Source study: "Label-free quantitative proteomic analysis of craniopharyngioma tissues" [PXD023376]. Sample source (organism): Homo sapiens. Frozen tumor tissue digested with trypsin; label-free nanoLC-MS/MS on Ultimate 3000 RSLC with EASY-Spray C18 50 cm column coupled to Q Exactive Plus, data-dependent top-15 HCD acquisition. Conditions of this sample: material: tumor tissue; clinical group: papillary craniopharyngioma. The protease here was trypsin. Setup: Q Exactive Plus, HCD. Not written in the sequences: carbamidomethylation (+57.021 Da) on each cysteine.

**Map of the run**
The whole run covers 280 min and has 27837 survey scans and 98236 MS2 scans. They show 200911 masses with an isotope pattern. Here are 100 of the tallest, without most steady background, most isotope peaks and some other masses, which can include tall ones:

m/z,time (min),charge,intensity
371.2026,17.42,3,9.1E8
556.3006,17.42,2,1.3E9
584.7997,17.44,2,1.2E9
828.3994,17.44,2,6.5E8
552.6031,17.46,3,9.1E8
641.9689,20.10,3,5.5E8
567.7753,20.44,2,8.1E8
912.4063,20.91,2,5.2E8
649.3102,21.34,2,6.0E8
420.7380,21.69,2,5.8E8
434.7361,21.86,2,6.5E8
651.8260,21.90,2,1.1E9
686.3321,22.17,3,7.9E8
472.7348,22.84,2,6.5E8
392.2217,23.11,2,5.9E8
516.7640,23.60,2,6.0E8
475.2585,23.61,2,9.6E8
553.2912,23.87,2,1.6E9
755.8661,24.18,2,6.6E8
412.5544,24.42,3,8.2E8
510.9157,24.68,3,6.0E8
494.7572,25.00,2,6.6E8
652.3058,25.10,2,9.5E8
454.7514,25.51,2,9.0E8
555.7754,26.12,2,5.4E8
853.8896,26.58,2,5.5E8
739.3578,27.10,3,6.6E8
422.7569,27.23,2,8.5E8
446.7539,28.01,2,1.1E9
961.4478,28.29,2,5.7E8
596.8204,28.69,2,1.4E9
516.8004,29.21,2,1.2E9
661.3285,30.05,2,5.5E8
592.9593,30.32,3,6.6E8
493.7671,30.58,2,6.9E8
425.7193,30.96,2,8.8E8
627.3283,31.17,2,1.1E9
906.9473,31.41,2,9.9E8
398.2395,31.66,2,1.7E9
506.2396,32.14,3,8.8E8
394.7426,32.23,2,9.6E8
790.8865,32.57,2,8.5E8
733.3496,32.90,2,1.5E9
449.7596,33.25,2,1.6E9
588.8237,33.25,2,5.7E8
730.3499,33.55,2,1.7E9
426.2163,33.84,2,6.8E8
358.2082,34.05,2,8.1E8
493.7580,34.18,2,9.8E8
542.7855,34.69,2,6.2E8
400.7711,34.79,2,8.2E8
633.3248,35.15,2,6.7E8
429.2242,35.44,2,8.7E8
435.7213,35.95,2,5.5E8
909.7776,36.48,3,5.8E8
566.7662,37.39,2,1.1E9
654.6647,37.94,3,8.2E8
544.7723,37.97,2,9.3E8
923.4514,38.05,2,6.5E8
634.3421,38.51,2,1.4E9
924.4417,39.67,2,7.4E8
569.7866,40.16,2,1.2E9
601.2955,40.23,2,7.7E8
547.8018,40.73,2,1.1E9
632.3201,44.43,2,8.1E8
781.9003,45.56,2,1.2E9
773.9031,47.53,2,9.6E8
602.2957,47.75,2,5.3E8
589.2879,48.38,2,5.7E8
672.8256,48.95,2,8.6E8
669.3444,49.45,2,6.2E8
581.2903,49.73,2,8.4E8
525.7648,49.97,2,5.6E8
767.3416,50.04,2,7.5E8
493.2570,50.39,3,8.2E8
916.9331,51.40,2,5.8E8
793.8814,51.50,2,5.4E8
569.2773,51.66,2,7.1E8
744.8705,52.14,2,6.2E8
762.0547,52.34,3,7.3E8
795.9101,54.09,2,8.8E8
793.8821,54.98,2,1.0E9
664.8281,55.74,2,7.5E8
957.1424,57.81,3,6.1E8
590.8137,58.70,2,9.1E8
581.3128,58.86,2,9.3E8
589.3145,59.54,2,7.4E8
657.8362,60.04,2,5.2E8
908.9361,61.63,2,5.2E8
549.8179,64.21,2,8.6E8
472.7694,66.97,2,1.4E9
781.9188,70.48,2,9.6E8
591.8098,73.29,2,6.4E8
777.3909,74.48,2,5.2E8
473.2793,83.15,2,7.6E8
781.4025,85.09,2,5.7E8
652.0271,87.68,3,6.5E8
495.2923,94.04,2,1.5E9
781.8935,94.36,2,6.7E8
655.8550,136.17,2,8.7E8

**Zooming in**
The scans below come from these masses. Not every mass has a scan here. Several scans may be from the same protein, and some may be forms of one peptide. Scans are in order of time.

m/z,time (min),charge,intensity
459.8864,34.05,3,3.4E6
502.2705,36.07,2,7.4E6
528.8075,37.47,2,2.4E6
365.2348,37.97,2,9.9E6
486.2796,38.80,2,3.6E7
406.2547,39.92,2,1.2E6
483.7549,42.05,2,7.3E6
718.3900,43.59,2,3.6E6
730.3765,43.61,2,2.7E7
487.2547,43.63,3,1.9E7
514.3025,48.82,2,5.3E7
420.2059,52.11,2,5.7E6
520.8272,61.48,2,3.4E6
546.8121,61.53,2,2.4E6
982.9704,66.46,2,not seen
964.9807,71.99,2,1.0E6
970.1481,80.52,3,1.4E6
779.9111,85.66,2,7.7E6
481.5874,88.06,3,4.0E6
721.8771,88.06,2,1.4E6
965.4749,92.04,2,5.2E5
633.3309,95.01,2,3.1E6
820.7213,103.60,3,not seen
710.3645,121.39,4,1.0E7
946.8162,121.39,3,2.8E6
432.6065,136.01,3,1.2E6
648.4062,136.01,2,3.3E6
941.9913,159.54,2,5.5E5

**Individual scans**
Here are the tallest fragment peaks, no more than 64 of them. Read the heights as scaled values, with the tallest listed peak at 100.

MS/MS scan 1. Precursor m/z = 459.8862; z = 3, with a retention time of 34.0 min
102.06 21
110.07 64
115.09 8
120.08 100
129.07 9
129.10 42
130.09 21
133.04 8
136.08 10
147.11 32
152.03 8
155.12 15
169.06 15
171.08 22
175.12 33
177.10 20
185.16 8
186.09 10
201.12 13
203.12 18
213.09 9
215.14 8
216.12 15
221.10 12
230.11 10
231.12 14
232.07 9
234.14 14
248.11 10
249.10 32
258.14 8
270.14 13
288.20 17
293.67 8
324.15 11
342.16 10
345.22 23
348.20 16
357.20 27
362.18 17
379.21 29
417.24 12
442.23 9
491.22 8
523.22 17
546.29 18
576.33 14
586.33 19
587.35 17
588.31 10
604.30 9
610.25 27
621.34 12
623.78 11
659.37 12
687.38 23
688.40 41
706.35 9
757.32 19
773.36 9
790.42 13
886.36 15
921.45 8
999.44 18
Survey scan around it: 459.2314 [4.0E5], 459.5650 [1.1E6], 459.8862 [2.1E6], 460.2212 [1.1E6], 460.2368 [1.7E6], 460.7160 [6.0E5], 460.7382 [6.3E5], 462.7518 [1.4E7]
Interpretation: IQHLEFSCSEK
Confidence: firm, 99%
From: Voltage-gated hydrogen channel 1 (HVCN1, Q96D96)
Fragment ions: y1+ 147.11, y4+ 523.22, y5+ 610.25, y6+ 757.32, y7+ 886.36, y8+ 999.44, b3+ 379.21, y1-H2O+ 129.10, y1-NH3+ 130.09, y2-H2O+ 258.14, y8-H2O++ 491.22, y10-H2O++ 623.78, b3-NH3+ 362.18, b5-NH3+ 604.30, Imm-E 102.06, Imm-H 110.07, Imm-F 120.08, Imm-C(cam) 133.04

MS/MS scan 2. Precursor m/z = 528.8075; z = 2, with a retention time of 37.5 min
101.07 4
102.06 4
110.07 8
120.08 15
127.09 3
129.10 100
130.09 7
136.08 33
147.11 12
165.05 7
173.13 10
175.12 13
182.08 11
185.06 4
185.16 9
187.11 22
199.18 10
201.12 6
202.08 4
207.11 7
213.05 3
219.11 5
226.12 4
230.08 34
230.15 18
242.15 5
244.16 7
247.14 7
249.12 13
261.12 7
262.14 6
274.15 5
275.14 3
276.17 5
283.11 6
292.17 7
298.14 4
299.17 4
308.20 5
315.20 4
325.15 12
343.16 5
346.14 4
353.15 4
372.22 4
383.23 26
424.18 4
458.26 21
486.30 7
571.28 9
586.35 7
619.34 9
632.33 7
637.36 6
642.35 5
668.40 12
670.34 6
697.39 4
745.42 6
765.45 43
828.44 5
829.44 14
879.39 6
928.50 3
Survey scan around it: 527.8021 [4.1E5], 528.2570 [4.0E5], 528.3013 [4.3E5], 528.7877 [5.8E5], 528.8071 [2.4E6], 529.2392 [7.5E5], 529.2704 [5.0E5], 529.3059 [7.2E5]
Interpretation: KYPPLPVDK
Confidence: firm, 99%
From: Receptor-type tyrosine-protein phosphatase alpha (PTPRA, P18433)
Fragment ions: y1+ 147.11, y2+ 262.14, y4+ 458.26, y6+ 668.40, y7+ 765.45, y7++ 383.23, b2+ 292.17, y1-H2O+ 129.10, y1-NH3+ 130.09, b2-H2O+ 274.15, b2-NH3+ 275.14, PPL internal 308.20, PPLPVD internal 619.34, Imm-Y 136.08

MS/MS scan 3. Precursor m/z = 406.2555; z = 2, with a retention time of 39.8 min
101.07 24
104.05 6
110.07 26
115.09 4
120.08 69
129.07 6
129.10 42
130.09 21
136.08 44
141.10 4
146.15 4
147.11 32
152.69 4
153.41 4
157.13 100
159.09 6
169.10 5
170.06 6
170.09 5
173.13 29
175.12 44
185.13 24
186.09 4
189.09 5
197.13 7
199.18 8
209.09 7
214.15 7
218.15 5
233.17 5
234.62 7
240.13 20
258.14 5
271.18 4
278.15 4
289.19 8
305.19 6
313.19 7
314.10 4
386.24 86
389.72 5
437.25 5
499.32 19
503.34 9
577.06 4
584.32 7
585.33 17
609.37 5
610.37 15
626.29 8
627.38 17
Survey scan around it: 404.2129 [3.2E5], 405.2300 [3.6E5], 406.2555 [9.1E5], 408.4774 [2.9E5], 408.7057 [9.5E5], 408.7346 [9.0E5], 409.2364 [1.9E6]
Interpretation: ALQIPAAK
Confidence: firm, 99%
From: Ras GTPase-activating-like protein IQGAP1 (IQGAP1, P46940)
Fragment ions: y1+ 147.11, y2+ 218.15, y3+ 289.19, y4+ 386.24, y5+ 499.32, y6+ 627.38, b2+ 185.13, b3+ 313.19, y1-H2O+ 129.10, y1-NH3+ 130.09, y3-H2O+ 271.18, a2+ 157.13, PA-CO internal 141.10, PA internal 169.10, PAA internal 240.13, Imm-Q 101.07

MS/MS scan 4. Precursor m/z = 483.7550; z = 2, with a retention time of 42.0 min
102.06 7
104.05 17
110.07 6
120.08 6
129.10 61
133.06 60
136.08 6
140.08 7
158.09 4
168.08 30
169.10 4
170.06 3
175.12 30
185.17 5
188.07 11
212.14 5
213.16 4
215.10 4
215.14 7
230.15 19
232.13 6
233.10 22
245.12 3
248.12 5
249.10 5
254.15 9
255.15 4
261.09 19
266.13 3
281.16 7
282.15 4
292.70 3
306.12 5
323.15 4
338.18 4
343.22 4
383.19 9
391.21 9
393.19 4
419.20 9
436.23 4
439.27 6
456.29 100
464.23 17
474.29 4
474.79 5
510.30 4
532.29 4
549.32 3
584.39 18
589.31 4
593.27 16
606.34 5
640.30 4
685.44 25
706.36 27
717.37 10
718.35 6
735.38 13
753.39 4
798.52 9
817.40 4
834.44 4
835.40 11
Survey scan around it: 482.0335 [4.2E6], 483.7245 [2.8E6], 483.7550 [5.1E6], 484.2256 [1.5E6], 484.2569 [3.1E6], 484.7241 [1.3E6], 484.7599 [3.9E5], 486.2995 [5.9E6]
Interpretation: QHGLLGEVN
Confidence: firm, 99%
From: Voltage-gated hydrogen channel 1 (HVCN1, Q96D96)
Fragment ions: y1+ 133.06, y2+ 232.13, b2+ 266.13, b3+ 323.15, b4+ 436.23, b5+ 549.32, b6+ 606.34, b7+ 735.38, b8+ 834.44, y2-NH3+ 215.10, b2-H2O+ 248.12, b2-NH3+ 249.10, b3-NH3+ 306.12, b4-NH3+ 419.20, b5-NH3+ 532.29, b6-NH3+ 589.31, b7-H2O+ 717.37, b7-NH3+ 718.35, Imm-E 102.06, Imm-H 110.07

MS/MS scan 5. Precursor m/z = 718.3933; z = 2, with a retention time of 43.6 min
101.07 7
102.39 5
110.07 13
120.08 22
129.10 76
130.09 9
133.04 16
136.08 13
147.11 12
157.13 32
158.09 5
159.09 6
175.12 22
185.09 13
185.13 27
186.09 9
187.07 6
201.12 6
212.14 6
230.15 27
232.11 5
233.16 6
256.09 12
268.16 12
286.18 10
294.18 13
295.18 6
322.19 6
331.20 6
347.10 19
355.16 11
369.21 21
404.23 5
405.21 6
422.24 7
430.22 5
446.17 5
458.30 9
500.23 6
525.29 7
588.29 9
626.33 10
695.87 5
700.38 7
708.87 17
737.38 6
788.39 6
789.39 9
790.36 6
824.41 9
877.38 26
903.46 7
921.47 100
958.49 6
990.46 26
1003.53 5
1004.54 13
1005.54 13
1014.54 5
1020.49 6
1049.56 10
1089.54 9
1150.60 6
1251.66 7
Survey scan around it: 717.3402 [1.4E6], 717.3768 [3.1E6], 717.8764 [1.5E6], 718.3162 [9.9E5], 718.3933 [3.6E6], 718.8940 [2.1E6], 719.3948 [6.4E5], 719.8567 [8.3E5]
Interpretation: ALTTKPSSLDQFK
Confidence: firm, 99%
From: Engulfment and cell motility protein 1 (ELMO1, Q92556)
Fragment ions: y1+ 147.11, y2+ 294.18, y3+ 422.24, y6+ 737.38, y7+ 824.41, y8+ 921.47, y9+ 1049.56, y9++ 525.29, y10+ 1150.60, y11+ 1251.66, y11++ 626.33, b2+ 185.13, b3+ 286.18, b10+ 1014.54, y1-H2O+ 129.10, y1-NH3+ 130.09, y3-H2O+ 404.23, y3-NH3+ 405.21, y8-H2O+ 903.46, b3-H2O+ 268.16, b4-H2O+ 369.21, a2+ 157.13, PS internal 185.09, SL internal 201.12, TK-H2O internal 212.14, TK internal 230.15, TTK internal 331.20, PSSLD internal 500.23, Imm-Q 101.07, Imm-F 120.08
Looks chimeric with: DACVISSDFHER [z=2] - y1+ 175.12, b2+ 187.07, b3+ 347.10, b4+ 446.17, y4+ 588.29, y7+ 877.38, y8+ 990.46, y9+ 1089.54

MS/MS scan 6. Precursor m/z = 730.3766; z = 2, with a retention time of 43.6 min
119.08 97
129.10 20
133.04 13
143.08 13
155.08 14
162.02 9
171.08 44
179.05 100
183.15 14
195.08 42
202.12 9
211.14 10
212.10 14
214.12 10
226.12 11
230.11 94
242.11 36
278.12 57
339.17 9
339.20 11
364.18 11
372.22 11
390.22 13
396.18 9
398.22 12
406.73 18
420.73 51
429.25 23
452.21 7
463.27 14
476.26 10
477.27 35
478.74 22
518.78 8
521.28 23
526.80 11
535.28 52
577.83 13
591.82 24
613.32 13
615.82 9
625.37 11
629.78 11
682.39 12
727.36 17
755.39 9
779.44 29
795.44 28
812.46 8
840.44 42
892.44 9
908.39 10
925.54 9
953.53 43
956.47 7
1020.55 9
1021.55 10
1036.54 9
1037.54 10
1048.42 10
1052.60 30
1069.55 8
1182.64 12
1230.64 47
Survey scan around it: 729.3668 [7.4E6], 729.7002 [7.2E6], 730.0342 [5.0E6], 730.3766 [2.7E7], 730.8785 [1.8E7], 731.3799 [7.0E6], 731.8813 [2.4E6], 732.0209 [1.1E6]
Interpretation: TQPLQHHNLLVC
Confidence: firm, 99%
From: HLA class II histocompatibility antigen, DRB1 beta chain (HLA-DRB1, P01911) (or a close relative)
Fragment ions: y1+ 179.05, y2+ 278.12, y6+ 755.39, y7+ 892.44, y10+ 1230.64, y10++ 615.82, b2+ 230.11, b8+ 956.47, b8++ 478.74, b9+ 1069.55, b9++ 535.28, b10+ 1182.64, b10++ 591.82, b2-H2O+ 212.10, a2+ 202.12, QPL internal 339.20, PLQHH internal 613.32, PLQHHN internal 727.36, Imm-C(cam) 133.04

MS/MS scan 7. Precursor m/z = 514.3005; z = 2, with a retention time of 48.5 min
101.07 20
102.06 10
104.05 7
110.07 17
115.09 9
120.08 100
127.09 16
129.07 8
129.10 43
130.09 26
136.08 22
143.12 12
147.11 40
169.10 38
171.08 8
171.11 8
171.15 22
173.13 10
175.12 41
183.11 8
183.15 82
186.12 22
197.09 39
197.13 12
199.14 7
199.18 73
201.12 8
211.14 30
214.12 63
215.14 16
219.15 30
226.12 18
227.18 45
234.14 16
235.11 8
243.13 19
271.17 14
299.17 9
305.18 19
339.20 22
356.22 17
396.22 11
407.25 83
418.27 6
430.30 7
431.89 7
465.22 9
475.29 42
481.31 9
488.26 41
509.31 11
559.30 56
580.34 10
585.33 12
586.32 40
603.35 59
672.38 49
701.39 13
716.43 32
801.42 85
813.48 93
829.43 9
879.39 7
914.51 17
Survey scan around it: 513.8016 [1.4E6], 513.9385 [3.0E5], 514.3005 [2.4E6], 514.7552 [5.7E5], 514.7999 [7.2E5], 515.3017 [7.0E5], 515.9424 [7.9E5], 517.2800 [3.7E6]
Interpretation: VNPIQGLASK with an M+1 precursor
Confidence: good, 90%
From: Cytochrome c oxidase subunit 4 isoform 1, mitochondrial (COX4I1, P13073)
Fragment ions: y1+ 147.11, y2+ 234.14, y3+ 305.18, y4+ 418.27, y5+ 475.29, y6+ 603.35, y7+ 716.43, y8+ 813.48, y8++ 407.25, b2+ 214.12, y1-H2O+ 129.10, y1-NH3+ 130.09, y6-H2O+ 585.33, y6-NH3+ 586.32, b2-NH3+ 197.09, a2+ 186.12, IQG internal 299.17, PIQ internal 339.20, PIQG internal 396.22, PIQGL internal 509.31, PIQGLA internal 580.34, Imm-Q 101.07
Looks chimeric with: LLEFHIQK [z=2] - b2+ 227.18, b3+ 356.22, y5+ 672.38, y6+ 801.42, y7+ 914.51

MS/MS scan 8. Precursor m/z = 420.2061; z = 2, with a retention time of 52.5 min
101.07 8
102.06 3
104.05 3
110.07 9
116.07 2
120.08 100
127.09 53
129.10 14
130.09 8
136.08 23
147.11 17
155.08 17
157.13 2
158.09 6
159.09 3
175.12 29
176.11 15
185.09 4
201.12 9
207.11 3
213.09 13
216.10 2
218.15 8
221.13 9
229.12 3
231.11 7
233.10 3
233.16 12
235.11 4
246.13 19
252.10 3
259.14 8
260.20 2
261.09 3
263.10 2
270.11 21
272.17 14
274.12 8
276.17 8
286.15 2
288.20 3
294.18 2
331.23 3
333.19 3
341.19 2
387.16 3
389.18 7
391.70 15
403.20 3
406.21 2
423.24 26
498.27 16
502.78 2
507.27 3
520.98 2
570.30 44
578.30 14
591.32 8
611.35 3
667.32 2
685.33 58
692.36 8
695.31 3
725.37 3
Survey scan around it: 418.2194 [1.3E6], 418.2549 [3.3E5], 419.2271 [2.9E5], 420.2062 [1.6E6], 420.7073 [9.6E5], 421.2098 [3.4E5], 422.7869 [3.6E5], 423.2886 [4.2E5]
Interpretation: GPDFFTR
Confidence: firm, 99%
From: Azurocidin (AZU1, P20160)
Fragment ions: y1+ 175.12, y2+ 276.17, y3+ 423.24, y4+ 570.30, y5+ 685.33, y6++ 391.70, b2+ 155.08, b3+ 270.11, y1-NH3+ 158.09, y2-NH3+ 259.14, y3-NH3+ 406.21, y5-H2O+ 667.32, b3-H2O+ 252.10, a2+ 127.09, PD-CO internal 185.09, PD internal 213.09, DF-CO internal 235.11, DF internal 263.10, Imm-F 120.08

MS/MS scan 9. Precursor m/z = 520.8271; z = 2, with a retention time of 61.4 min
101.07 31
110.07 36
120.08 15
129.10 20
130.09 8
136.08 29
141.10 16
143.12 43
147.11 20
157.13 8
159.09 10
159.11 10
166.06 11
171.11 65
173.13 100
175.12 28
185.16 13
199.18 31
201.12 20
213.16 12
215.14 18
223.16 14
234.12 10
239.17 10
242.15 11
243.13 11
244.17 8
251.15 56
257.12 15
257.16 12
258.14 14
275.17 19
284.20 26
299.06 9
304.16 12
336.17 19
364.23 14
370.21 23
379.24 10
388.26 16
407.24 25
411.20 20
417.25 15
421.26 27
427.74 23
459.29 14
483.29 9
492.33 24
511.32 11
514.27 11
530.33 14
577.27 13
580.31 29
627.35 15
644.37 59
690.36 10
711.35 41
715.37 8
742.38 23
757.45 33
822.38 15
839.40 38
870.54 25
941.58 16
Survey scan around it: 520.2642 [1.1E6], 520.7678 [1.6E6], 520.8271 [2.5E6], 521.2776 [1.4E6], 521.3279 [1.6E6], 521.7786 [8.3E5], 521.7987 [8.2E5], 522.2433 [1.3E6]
Interpretation: VALINAAIQK
Confidence: firm, 99%
From: Ras GTPase-activating-like protein IQGAP1 (IQGAP1, P46940)
Fragment ions: y1+ 147.11, y2+ 275.17, y3+ 388.26, y4+ 459.29, y5+ 530.33, y6+ 644.37, y7+ 757.45, y8+ 870.54, y9+ 941.58, b2+ 171.11, b3+ 284.20, b5+ 511.32, y1-H2O+ 129.10, y1-NH3+ 130.09, y2-H2O+ 257.16, y2-NH3+ 258.14, a2+ 143.12, NAA internal 257.12, INAA internal 370.21, Imm-Q 101.07

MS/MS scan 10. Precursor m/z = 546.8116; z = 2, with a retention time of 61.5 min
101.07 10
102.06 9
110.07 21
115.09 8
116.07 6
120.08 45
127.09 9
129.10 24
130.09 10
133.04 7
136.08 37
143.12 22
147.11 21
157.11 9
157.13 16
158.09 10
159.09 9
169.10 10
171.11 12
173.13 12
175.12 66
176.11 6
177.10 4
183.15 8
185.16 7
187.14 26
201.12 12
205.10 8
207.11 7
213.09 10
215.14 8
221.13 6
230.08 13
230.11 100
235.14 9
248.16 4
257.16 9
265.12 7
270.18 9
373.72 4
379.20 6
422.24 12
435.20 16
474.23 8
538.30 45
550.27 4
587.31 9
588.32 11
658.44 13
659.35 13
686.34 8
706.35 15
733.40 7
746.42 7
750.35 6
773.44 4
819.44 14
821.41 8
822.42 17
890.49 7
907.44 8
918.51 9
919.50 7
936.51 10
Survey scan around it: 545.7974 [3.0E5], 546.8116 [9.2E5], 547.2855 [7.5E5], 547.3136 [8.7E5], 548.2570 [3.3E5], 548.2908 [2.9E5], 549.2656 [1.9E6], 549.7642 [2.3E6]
Interpretation: RYDLSALVR
Confidence: firm, 99%
From: Cation-independent mannose-6-phosphate receptor (IGF2R, P11717)
Fragment ions: y1+ 175.12, y7+ 773.44, y8+ 936.51, b3+ 435.20, b6+ 706.35, b7+ 819.44, b8+ 918.51, y1-H2O+ 157.11, y1-NH3+ 158.09, y2-NH3+ 257.16, y8-NH3+ 919.50, parent-NH3++ 538.30, Imm-Y 136.08

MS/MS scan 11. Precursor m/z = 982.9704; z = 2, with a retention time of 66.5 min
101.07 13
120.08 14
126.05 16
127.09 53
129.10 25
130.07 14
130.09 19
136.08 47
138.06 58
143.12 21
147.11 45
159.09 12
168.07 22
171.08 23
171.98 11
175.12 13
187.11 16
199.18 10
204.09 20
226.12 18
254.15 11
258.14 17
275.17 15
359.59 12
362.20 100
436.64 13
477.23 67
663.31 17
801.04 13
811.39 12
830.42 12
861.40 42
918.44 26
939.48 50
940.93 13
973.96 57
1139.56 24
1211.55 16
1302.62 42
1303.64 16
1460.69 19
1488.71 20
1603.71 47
Interpretation: AVTELGRPDAEYWN[Deamidated]SQK
Confidence: good, 90%
From: HLA class II histocompatibility antigen, DRB1 beta chain (HLA-DRB1, P01911) (or a close relative)
Fragment ions: y1+ 147.11, y2+ 275.17, y3+ 362.20, y4+ 477.23, y5+ 663.31, b9+ 939.48, b11+ 1139.56, b12+ 1302.62, b13+ 1488.71, b14+ 1603.71, y1-H2O+ 129.10, y1-NH3+ 130.09, y2-NH3+ 258.14, b3-H2O+ 254.15, a2+ 143.12, parent-H2O++ 973.96, Imm-Q 101.07, Imm-Y 136.08, Imm-W 159.09

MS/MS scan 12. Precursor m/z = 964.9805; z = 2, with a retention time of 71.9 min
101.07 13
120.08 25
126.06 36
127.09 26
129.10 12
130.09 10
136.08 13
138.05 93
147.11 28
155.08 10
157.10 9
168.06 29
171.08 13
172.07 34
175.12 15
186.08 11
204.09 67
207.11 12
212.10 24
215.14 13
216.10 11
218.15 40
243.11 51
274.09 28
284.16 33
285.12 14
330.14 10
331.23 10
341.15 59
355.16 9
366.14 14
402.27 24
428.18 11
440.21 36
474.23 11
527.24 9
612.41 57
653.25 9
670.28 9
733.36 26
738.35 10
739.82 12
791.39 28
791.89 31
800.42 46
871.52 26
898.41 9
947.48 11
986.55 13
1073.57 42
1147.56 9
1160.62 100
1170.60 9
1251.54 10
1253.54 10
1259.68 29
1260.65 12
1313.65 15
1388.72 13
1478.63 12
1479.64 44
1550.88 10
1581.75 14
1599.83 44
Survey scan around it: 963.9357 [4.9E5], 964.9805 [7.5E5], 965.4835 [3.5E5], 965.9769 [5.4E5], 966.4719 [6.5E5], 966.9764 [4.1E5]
Interpretation: NGASPNEVSSDGTTPLAIAK
Confidence: firm, 99%
From: Ankyrin-1 (ANK1, P16157)
Fragment ions: y1+ 147.11, y2+ 218.15, y3+ 331.23, y4+ 402.27, y6+ 612.41, y9+ 871.52, y10+ 986.55, y11+ 1073.57, y12+ 1160.62, y13+ 1259.68, y14+ 1388.72, y16+ 1599.83, y16++ 800.42, b2+ 172.07, b3+ 243.11, b4+ 330.14, b7+ 670.28, y1-H2O+ 129.10, y1-NH3+ 130.09, b7-NH3+ 653.25, GAS internal 216.10, PNE internal 341.15, SPNE internal 428.18, PNEV internal 440.21, PNEVS internal 527.24

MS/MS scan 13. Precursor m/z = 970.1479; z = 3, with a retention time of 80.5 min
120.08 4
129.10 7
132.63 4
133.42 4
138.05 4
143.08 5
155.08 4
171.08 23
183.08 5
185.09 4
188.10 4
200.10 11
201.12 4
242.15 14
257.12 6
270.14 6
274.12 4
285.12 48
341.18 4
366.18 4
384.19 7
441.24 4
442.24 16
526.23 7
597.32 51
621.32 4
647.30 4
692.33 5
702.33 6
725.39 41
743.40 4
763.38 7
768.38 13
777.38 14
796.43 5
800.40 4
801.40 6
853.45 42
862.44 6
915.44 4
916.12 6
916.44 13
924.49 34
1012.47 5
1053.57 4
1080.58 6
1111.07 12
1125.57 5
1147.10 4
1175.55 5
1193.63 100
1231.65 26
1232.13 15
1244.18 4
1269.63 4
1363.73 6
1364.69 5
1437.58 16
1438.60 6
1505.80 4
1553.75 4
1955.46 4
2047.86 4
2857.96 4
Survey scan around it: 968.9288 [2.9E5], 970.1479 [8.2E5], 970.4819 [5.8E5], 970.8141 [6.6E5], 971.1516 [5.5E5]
Interpretation: SPACRAIAPTPGALGDDSSTAIAPTPGTPR with an M+3 precursor
Confidence: tentative, 50%
From: Putative PWWP domain-containing DNA repair factor 4 (PWWP4, A0A494C071), if the peptide is right
Fragment ions: y7+ 725.39, y8+ 796.43, b2+ 185.09, b9+ 924.49, b14+ 1363.73, b16++ 768.38

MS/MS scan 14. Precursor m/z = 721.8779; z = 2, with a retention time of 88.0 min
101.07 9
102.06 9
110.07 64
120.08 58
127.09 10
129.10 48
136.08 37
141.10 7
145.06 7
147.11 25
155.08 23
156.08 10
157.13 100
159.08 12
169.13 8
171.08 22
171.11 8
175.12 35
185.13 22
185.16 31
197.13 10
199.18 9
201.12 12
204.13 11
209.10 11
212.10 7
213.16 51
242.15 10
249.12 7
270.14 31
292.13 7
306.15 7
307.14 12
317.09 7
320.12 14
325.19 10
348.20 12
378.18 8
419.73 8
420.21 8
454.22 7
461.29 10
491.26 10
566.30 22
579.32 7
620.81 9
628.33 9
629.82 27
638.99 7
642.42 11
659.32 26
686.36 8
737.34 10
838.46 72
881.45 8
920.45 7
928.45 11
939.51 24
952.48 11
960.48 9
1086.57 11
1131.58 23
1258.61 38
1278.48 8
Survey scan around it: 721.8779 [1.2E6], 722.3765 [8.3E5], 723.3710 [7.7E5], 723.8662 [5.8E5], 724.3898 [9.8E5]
Interpretation: ALN[Deamidated]GFTPLHIACK
Confidence: firm, 98%
From: Ankyrin-1 (ANK1, P16157) (or a close relative)
Fragment ions: y1+ 147.11, y2+ 307.14, y3+ 378.18, y4+ 491.26, y5+ 628.33, y7+ 838.46, y7++ 419.73, y8+ 939.51, y9+ 1086.57, y11+ 1258.61, y11++ 629.82, y12++ 686.36, b2+ 185.13, b9+ 952.48, y1-H2O+ 129.10, y11-H2O++ 620.81, a2+ 157.13, FT internal 249.12, GFT internal 306.15, N[Deamidated]GF internal 320.12, PLH internal 348.20, PLHI internal 461.29, Imm-H 110.07, Imm-F 120.08

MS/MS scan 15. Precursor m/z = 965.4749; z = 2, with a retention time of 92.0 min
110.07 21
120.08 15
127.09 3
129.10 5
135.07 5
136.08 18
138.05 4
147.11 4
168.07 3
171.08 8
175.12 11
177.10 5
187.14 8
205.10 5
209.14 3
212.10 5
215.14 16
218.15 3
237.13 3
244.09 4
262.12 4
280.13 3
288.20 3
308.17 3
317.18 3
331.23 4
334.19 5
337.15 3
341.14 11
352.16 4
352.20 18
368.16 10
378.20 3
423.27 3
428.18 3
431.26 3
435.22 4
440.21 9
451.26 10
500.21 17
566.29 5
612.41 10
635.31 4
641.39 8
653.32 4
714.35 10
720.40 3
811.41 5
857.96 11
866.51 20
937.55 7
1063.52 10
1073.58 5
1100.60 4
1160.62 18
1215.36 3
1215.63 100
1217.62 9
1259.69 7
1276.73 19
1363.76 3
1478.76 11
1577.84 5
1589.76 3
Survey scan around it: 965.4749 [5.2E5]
Relative to scan 12, the neutral mass is about 0.99 Da heavier. Shared peaks include that scan's y1+, y2+, y3+, y6+, y11+, y12+ and y13+. Moved by the same mass: that scan's b3+ to 244.09.
Interpretation: N[Deamidated]GASPNEVSSDGTTPLAIAK
Confidence: good, 85%
From: Ankyrin-1 (ANK1, P16157)
Fragment ions: y1+ 147.11, y2+ 218.15, y3+ 331.23, y6+ 612.41, y11+ 1073.58, y12+ 1160.62, y13+ 1259.69, b3+ 244.09, b5+ 428.18, y1-H2O+ 129.10

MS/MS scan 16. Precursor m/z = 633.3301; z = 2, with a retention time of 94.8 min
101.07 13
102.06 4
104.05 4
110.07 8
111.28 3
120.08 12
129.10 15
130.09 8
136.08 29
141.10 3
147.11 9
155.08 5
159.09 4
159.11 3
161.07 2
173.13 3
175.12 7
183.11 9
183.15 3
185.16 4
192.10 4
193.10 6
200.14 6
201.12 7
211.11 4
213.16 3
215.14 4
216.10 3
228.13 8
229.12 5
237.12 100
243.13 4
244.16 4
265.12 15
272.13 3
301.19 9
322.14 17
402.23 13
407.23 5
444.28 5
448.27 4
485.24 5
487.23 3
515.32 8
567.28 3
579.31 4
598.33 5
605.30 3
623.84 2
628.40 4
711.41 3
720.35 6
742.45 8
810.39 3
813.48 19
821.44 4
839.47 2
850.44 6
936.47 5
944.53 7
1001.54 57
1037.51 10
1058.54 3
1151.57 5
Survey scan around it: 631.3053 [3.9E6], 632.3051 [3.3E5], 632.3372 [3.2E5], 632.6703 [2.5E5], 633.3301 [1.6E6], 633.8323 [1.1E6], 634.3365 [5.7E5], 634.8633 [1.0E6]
Interpretation: TYGMANLLTGPK
Confidence: firm, 99%
From: Synaptic vesicle membrane protein VAT-1 homolog (VAT1, Q99536)
Fragment ions: y1+ 147.11, y2+ 244.16, y3+ 301.19, y4+ 402.23, y5+ 515.32, y6+ 628.40, y7+ 742.45, y8+ 813.48, y9+ 944.53, y10+ 1001.54, b2+ 265.12, b3+ 322.14, y1-H2O+ 129.10, y1-NH3+ 130.09, a2+ 237.12, GP internal 155.08, NL-CO internal 200.14, LT internal 215.14, NL internal 228.13, Imm-M 104.05, Imm-Y 136.08

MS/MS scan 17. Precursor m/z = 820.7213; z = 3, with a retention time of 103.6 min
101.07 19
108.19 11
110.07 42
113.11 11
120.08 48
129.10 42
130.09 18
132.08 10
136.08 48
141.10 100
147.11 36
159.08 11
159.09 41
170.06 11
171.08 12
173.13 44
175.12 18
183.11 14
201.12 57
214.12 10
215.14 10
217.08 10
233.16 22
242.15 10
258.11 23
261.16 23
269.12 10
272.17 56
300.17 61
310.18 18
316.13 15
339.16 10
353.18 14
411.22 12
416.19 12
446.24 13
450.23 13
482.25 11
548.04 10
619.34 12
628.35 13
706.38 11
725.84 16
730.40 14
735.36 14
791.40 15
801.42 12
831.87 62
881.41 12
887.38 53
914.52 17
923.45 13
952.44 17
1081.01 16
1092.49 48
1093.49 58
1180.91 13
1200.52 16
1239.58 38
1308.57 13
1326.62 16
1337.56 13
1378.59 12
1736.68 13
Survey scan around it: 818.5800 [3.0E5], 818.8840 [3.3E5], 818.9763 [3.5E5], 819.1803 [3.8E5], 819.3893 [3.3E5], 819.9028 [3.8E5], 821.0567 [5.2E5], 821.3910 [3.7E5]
Interpretation: IWEQIQPDLHTNDECVATYK
Confidence: firm, 99%
From: Aminoacyl tRNA synthase complex-interacting multifunctional protein 1 (AIMP1, Q12904)
Fragment ions: y1+ 147.11, y2+ 310.18, y3+ 411.22, y4+ 482.25, y10+ 1200.52, y11+ 1337.56, y12++ 725.84, y14++ 831.87, y16++ 952.44, y18++ 1081.01, b2+ 300.17, y1-H2O+ 129.10, y1-NH3+ 130.09, y15-NH3++ 887.38, a2+ 272.17, Imm-Q 101.07, Imm-H 110.07, Imm-Y 136.08, Imm-W 159.09

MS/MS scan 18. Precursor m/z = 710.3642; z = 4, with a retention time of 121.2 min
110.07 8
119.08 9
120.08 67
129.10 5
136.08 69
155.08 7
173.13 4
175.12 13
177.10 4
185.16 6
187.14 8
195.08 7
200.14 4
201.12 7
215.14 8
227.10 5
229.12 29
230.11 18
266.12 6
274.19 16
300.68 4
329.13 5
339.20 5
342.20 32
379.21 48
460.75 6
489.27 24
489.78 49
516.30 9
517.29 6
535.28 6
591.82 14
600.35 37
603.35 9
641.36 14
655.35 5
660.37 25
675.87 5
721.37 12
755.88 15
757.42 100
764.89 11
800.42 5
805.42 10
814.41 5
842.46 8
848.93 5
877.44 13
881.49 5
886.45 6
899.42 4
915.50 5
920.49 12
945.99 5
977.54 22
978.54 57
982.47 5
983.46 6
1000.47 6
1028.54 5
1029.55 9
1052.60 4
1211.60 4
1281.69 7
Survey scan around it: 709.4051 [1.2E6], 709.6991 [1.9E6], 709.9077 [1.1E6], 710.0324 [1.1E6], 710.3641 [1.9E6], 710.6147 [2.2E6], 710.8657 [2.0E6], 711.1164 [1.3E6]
Compared with scan 6, this peptide measures about 1378.69 Da heavier. The peaks in common include that scan's b2+, b9++ and b10++.
Interpretation: TQPLQHHNLLVCSVSGFYPGSIEVR
Confidence: firm, 99%
From: HLA class II histocompatibility antigen, DRB1 beta chain (HLA-DRB1, P01911) (or a close relative)
Fragment ions: y1+ 175.12, y2+ 274.19, y6+ 660.37, y7+ 757.42, y7++ 379.21, y8+ 920.49, y8++ 460.75, y11+ 1211.60, b2+ 230.11, b9++ 535.28, b10++ 591.82, b11++ 641.36, b12++ 721.37, b13++ 764.89, b14++ 814.41, b16++ 886.45, b13-H2O++ 755.88, b14-H2O++ 805.42, b15-H2O++ 848.93, b16-H2O++ 877.44, PG internal 155.08, SI-CO internal 173.13, SI internal 201.12, EV internal 229.12, QH internal 266.12, QPL internal 339.20, IEV internal 342.20, Imm-H 110.07, Imm-F 120.08, Imm-Y 136.08

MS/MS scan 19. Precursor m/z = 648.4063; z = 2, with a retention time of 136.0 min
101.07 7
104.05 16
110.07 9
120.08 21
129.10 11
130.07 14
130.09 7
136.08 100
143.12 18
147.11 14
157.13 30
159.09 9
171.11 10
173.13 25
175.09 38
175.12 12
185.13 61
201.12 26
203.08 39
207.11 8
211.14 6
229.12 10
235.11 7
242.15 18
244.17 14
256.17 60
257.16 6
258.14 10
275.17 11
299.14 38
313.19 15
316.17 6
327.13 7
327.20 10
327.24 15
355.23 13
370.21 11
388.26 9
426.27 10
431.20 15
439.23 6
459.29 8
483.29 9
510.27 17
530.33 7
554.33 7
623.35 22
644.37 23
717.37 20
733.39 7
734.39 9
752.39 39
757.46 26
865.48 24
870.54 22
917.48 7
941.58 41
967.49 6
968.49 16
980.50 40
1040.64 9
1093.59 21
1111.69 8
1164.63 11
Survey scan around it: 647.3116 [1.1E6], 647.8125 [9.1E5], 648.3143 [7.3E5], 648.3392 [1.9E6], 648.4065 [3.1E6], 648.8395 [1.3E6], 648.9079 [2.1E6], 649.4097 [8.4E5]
Against scan 9, the neutral mass is about 255.16 Da heavier. The peaks in common include scan 9's y2+, y3+, y4+, y5+, y6+, y7+, y8+ and y9+. Moved by the same mass: scan 9's b2+ to 426.27 (b5+ here).
Interpretation: LAAVALINAAIQK
Confidence: firm, 99%
From: Ras GTPase-activating-like protein IQGAP1 (IQGAP1, P46940)
Fragment ions: y1+ 147.11, y2+ 275.17, y3+ 388.26, y4+ 459.29, y5+ 530.33, y6+ 644.37, y7+ 757.46, y8+ 870.54, y9+ 941.58, y10+ 1040.64, y11+ 1111.69, b2+ 185.13, b3+ 256.17, b4+ 355.23, b5+ 426.27, y1-H2O+ 129.10, y1-NH3+ 130.09, y2-H2O+ 257.16, y2-NH3+ 258.14, a2+ 157.13, a4+ 327.24, AAV internal 242.15, AIQ internal 313.19, INAA internal 370.21, Imm-Q 101.07
Looks chimeric with: MALDIEIATYR [z=2] - y1+ 175.12, b2+ 203.08, b3+ 316.17, b4+ 431.20, y3+ 439.23, y4+ 510.27, y5+ 623.35, y6+ 752.39, y7+ 865.48, y8+ 980.50, y9+ 1093.59, y10+ 1164.63

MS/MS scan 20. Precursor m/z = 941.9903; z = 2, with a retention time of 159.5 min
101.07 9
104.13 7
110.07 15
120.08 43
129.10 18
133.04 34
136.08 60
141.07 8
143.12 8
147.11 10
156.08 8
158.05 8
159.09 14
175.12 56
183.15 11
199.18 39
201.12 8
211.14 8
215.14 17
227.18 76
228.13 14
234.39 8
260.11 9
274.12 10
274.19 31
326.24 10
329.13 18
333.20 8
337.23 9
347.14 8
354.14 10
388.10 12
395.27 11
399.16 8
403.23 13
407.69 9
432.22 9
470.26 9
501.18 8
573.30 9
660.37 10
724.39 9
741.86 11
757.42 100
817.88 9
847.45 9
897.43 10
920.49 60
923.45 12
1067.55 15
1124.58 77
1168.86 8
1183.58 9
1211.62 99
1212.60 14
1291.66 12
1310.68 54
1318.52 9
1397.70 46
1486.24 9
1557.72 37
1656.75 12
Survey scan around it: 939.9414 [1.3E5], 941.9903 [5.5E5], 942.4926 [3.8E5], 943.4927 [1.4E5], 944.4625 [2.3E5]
Relative to scan 18, this peptide measures about 955.46 Da lighter. Shared peaks include scan 18's y1+, y2+, y6+, y7+, y8+ and y11+.
Interpretation: LLVCSVSGFYPGSIEVR
Confidence: firm, 99%
From: HLA class II histocompatibility antigen, DRB1 beta chain (HLA-DRB1, P01911) (or a close relative)
Fragment ions: y1+ 175.12, y2+ 274.19, y3+ 403.23, y6+ 660.37, y7+ 757.42, y8+ 920.49, y9+ 1067.55, y10+ 1124.58, y11+ 1211.62, y12+ 1310.68, y13+ 1397.70, y14+ 1557.72, b2+ 227.18, b3+ 326.24, b5+ 573.30, a2+ 199.18, SI internal 201.12, VC internal 260.11, VCS-H2O internal 329.13, VCS internal 347.14, Imm-F 120.08, Imm-C(cam) 133.04, Imm-Y 136.08

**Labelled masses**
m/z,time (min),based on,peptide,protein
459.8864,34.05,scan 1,IQHLEFSCSEK,HVCN1
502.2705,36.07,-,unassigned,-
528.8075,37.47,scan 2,KYPPLPVDK,PTPRA
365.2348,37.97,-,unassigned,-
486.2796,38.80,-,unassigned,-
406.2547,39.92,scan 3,ALQIPAAK,IQGAP1
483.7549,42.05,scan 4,QHGLLGEVN,HVCN1
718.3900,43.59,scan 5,ALTTKPSSLDQFK,ELMO1
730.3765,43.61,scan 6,TQPLQHHNLLVC,HLA-DRB1 (or a close relative)
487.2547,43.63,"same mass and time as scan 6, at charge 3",TQPLQHHNLLVC,HLA-DRB1 (or a close relative)
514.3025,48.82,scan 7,VNPIQGLASK with an M+1 precursor,COX4I1
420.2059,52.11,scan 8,GPDFFTR,AZU1
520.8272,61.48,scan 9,VALINAAIQK,IQGAP1
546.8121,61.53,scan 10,RYDLSALVR,IGF2R
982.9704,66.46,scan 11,AVTELGRPDAEYWN[Deamidated]SQK,HLA-DRB1 (or a close relative)
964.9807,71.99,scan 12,NGASPNEVSSDGTTPLAIAK,ANK1
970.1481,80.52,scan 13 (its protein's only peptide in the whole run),SPACRAIAPTPGALGDDSSTAIAPTPGTPR with an M+3 precursor (only a guess),"PWWP4, if the peptide is right (rests on one peptide)"
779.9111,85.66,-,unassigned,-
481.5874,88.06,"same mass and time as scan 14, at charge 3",ALN[Deamidated]GFTPLHIACK,ANK1 (or a close relative)
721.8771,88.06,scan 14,ALN[Deamidated]GFTPLHIACK,ANK1 (or a close relative)
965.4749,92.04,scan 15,N[Deamidated]GASPNEVSSDGTTPLAIAK,ANK1
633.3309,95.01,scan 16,TYGMANLLTGPK,VAT1
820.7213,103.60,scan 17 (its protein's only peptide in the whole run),IWEQIQPDLHTNDECVATYK,AIMP1 (rests on one peptide)
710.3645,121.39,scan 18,TQPLQHHNLLVCSVSGFYPGSIEVR,HLA-DRB1 (or a close relative)
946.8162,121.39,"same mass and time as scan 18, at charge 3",TQPLQHHNLLVCSVSGFYPGSIEVR,HLA-DRB1 (or a close relative)
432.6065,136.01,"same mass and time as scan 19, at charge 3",LAAVALINAAIQK,IQGAP1
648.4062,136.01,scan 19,LAAVALINAAIQK,IQGAP1
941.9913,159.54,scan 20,LLVCSVSGFYPGSIEVR,HLA-DRB1 (or a close relative)

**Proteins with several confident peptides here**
- Scans 1 and 4: 2 peptides of Voltage-gated hydrogen channel 1 (HVCN1, Q96D96). These scans cover residues 242-252 and 265-273 of its 273 residues.
- Scans 3, 9 and 19: 3 peptides of Ras GTPase-activating-like protein IQGAP1 (IQGAP1, P46940). These scans cover residues 389-401 and 560-567 of its 1657 residues.
- Scans 6, 11, 18 and 20: 4 peptides of HLA class II histocompatibility antigen, DRB1 beta chain (HLA-DRB1, P01911). These scans cover residues 78-94 and 135-159 of its 266 residues. Each could also come from a close relative.
- Scans 12, 14 and 15: 2 peptides of Ankyrin-1 (ANK1, P16157). These scans cover residues 368-380 and 756-775 of its 1881 residues. 1 of the peptides could also come from a close relative.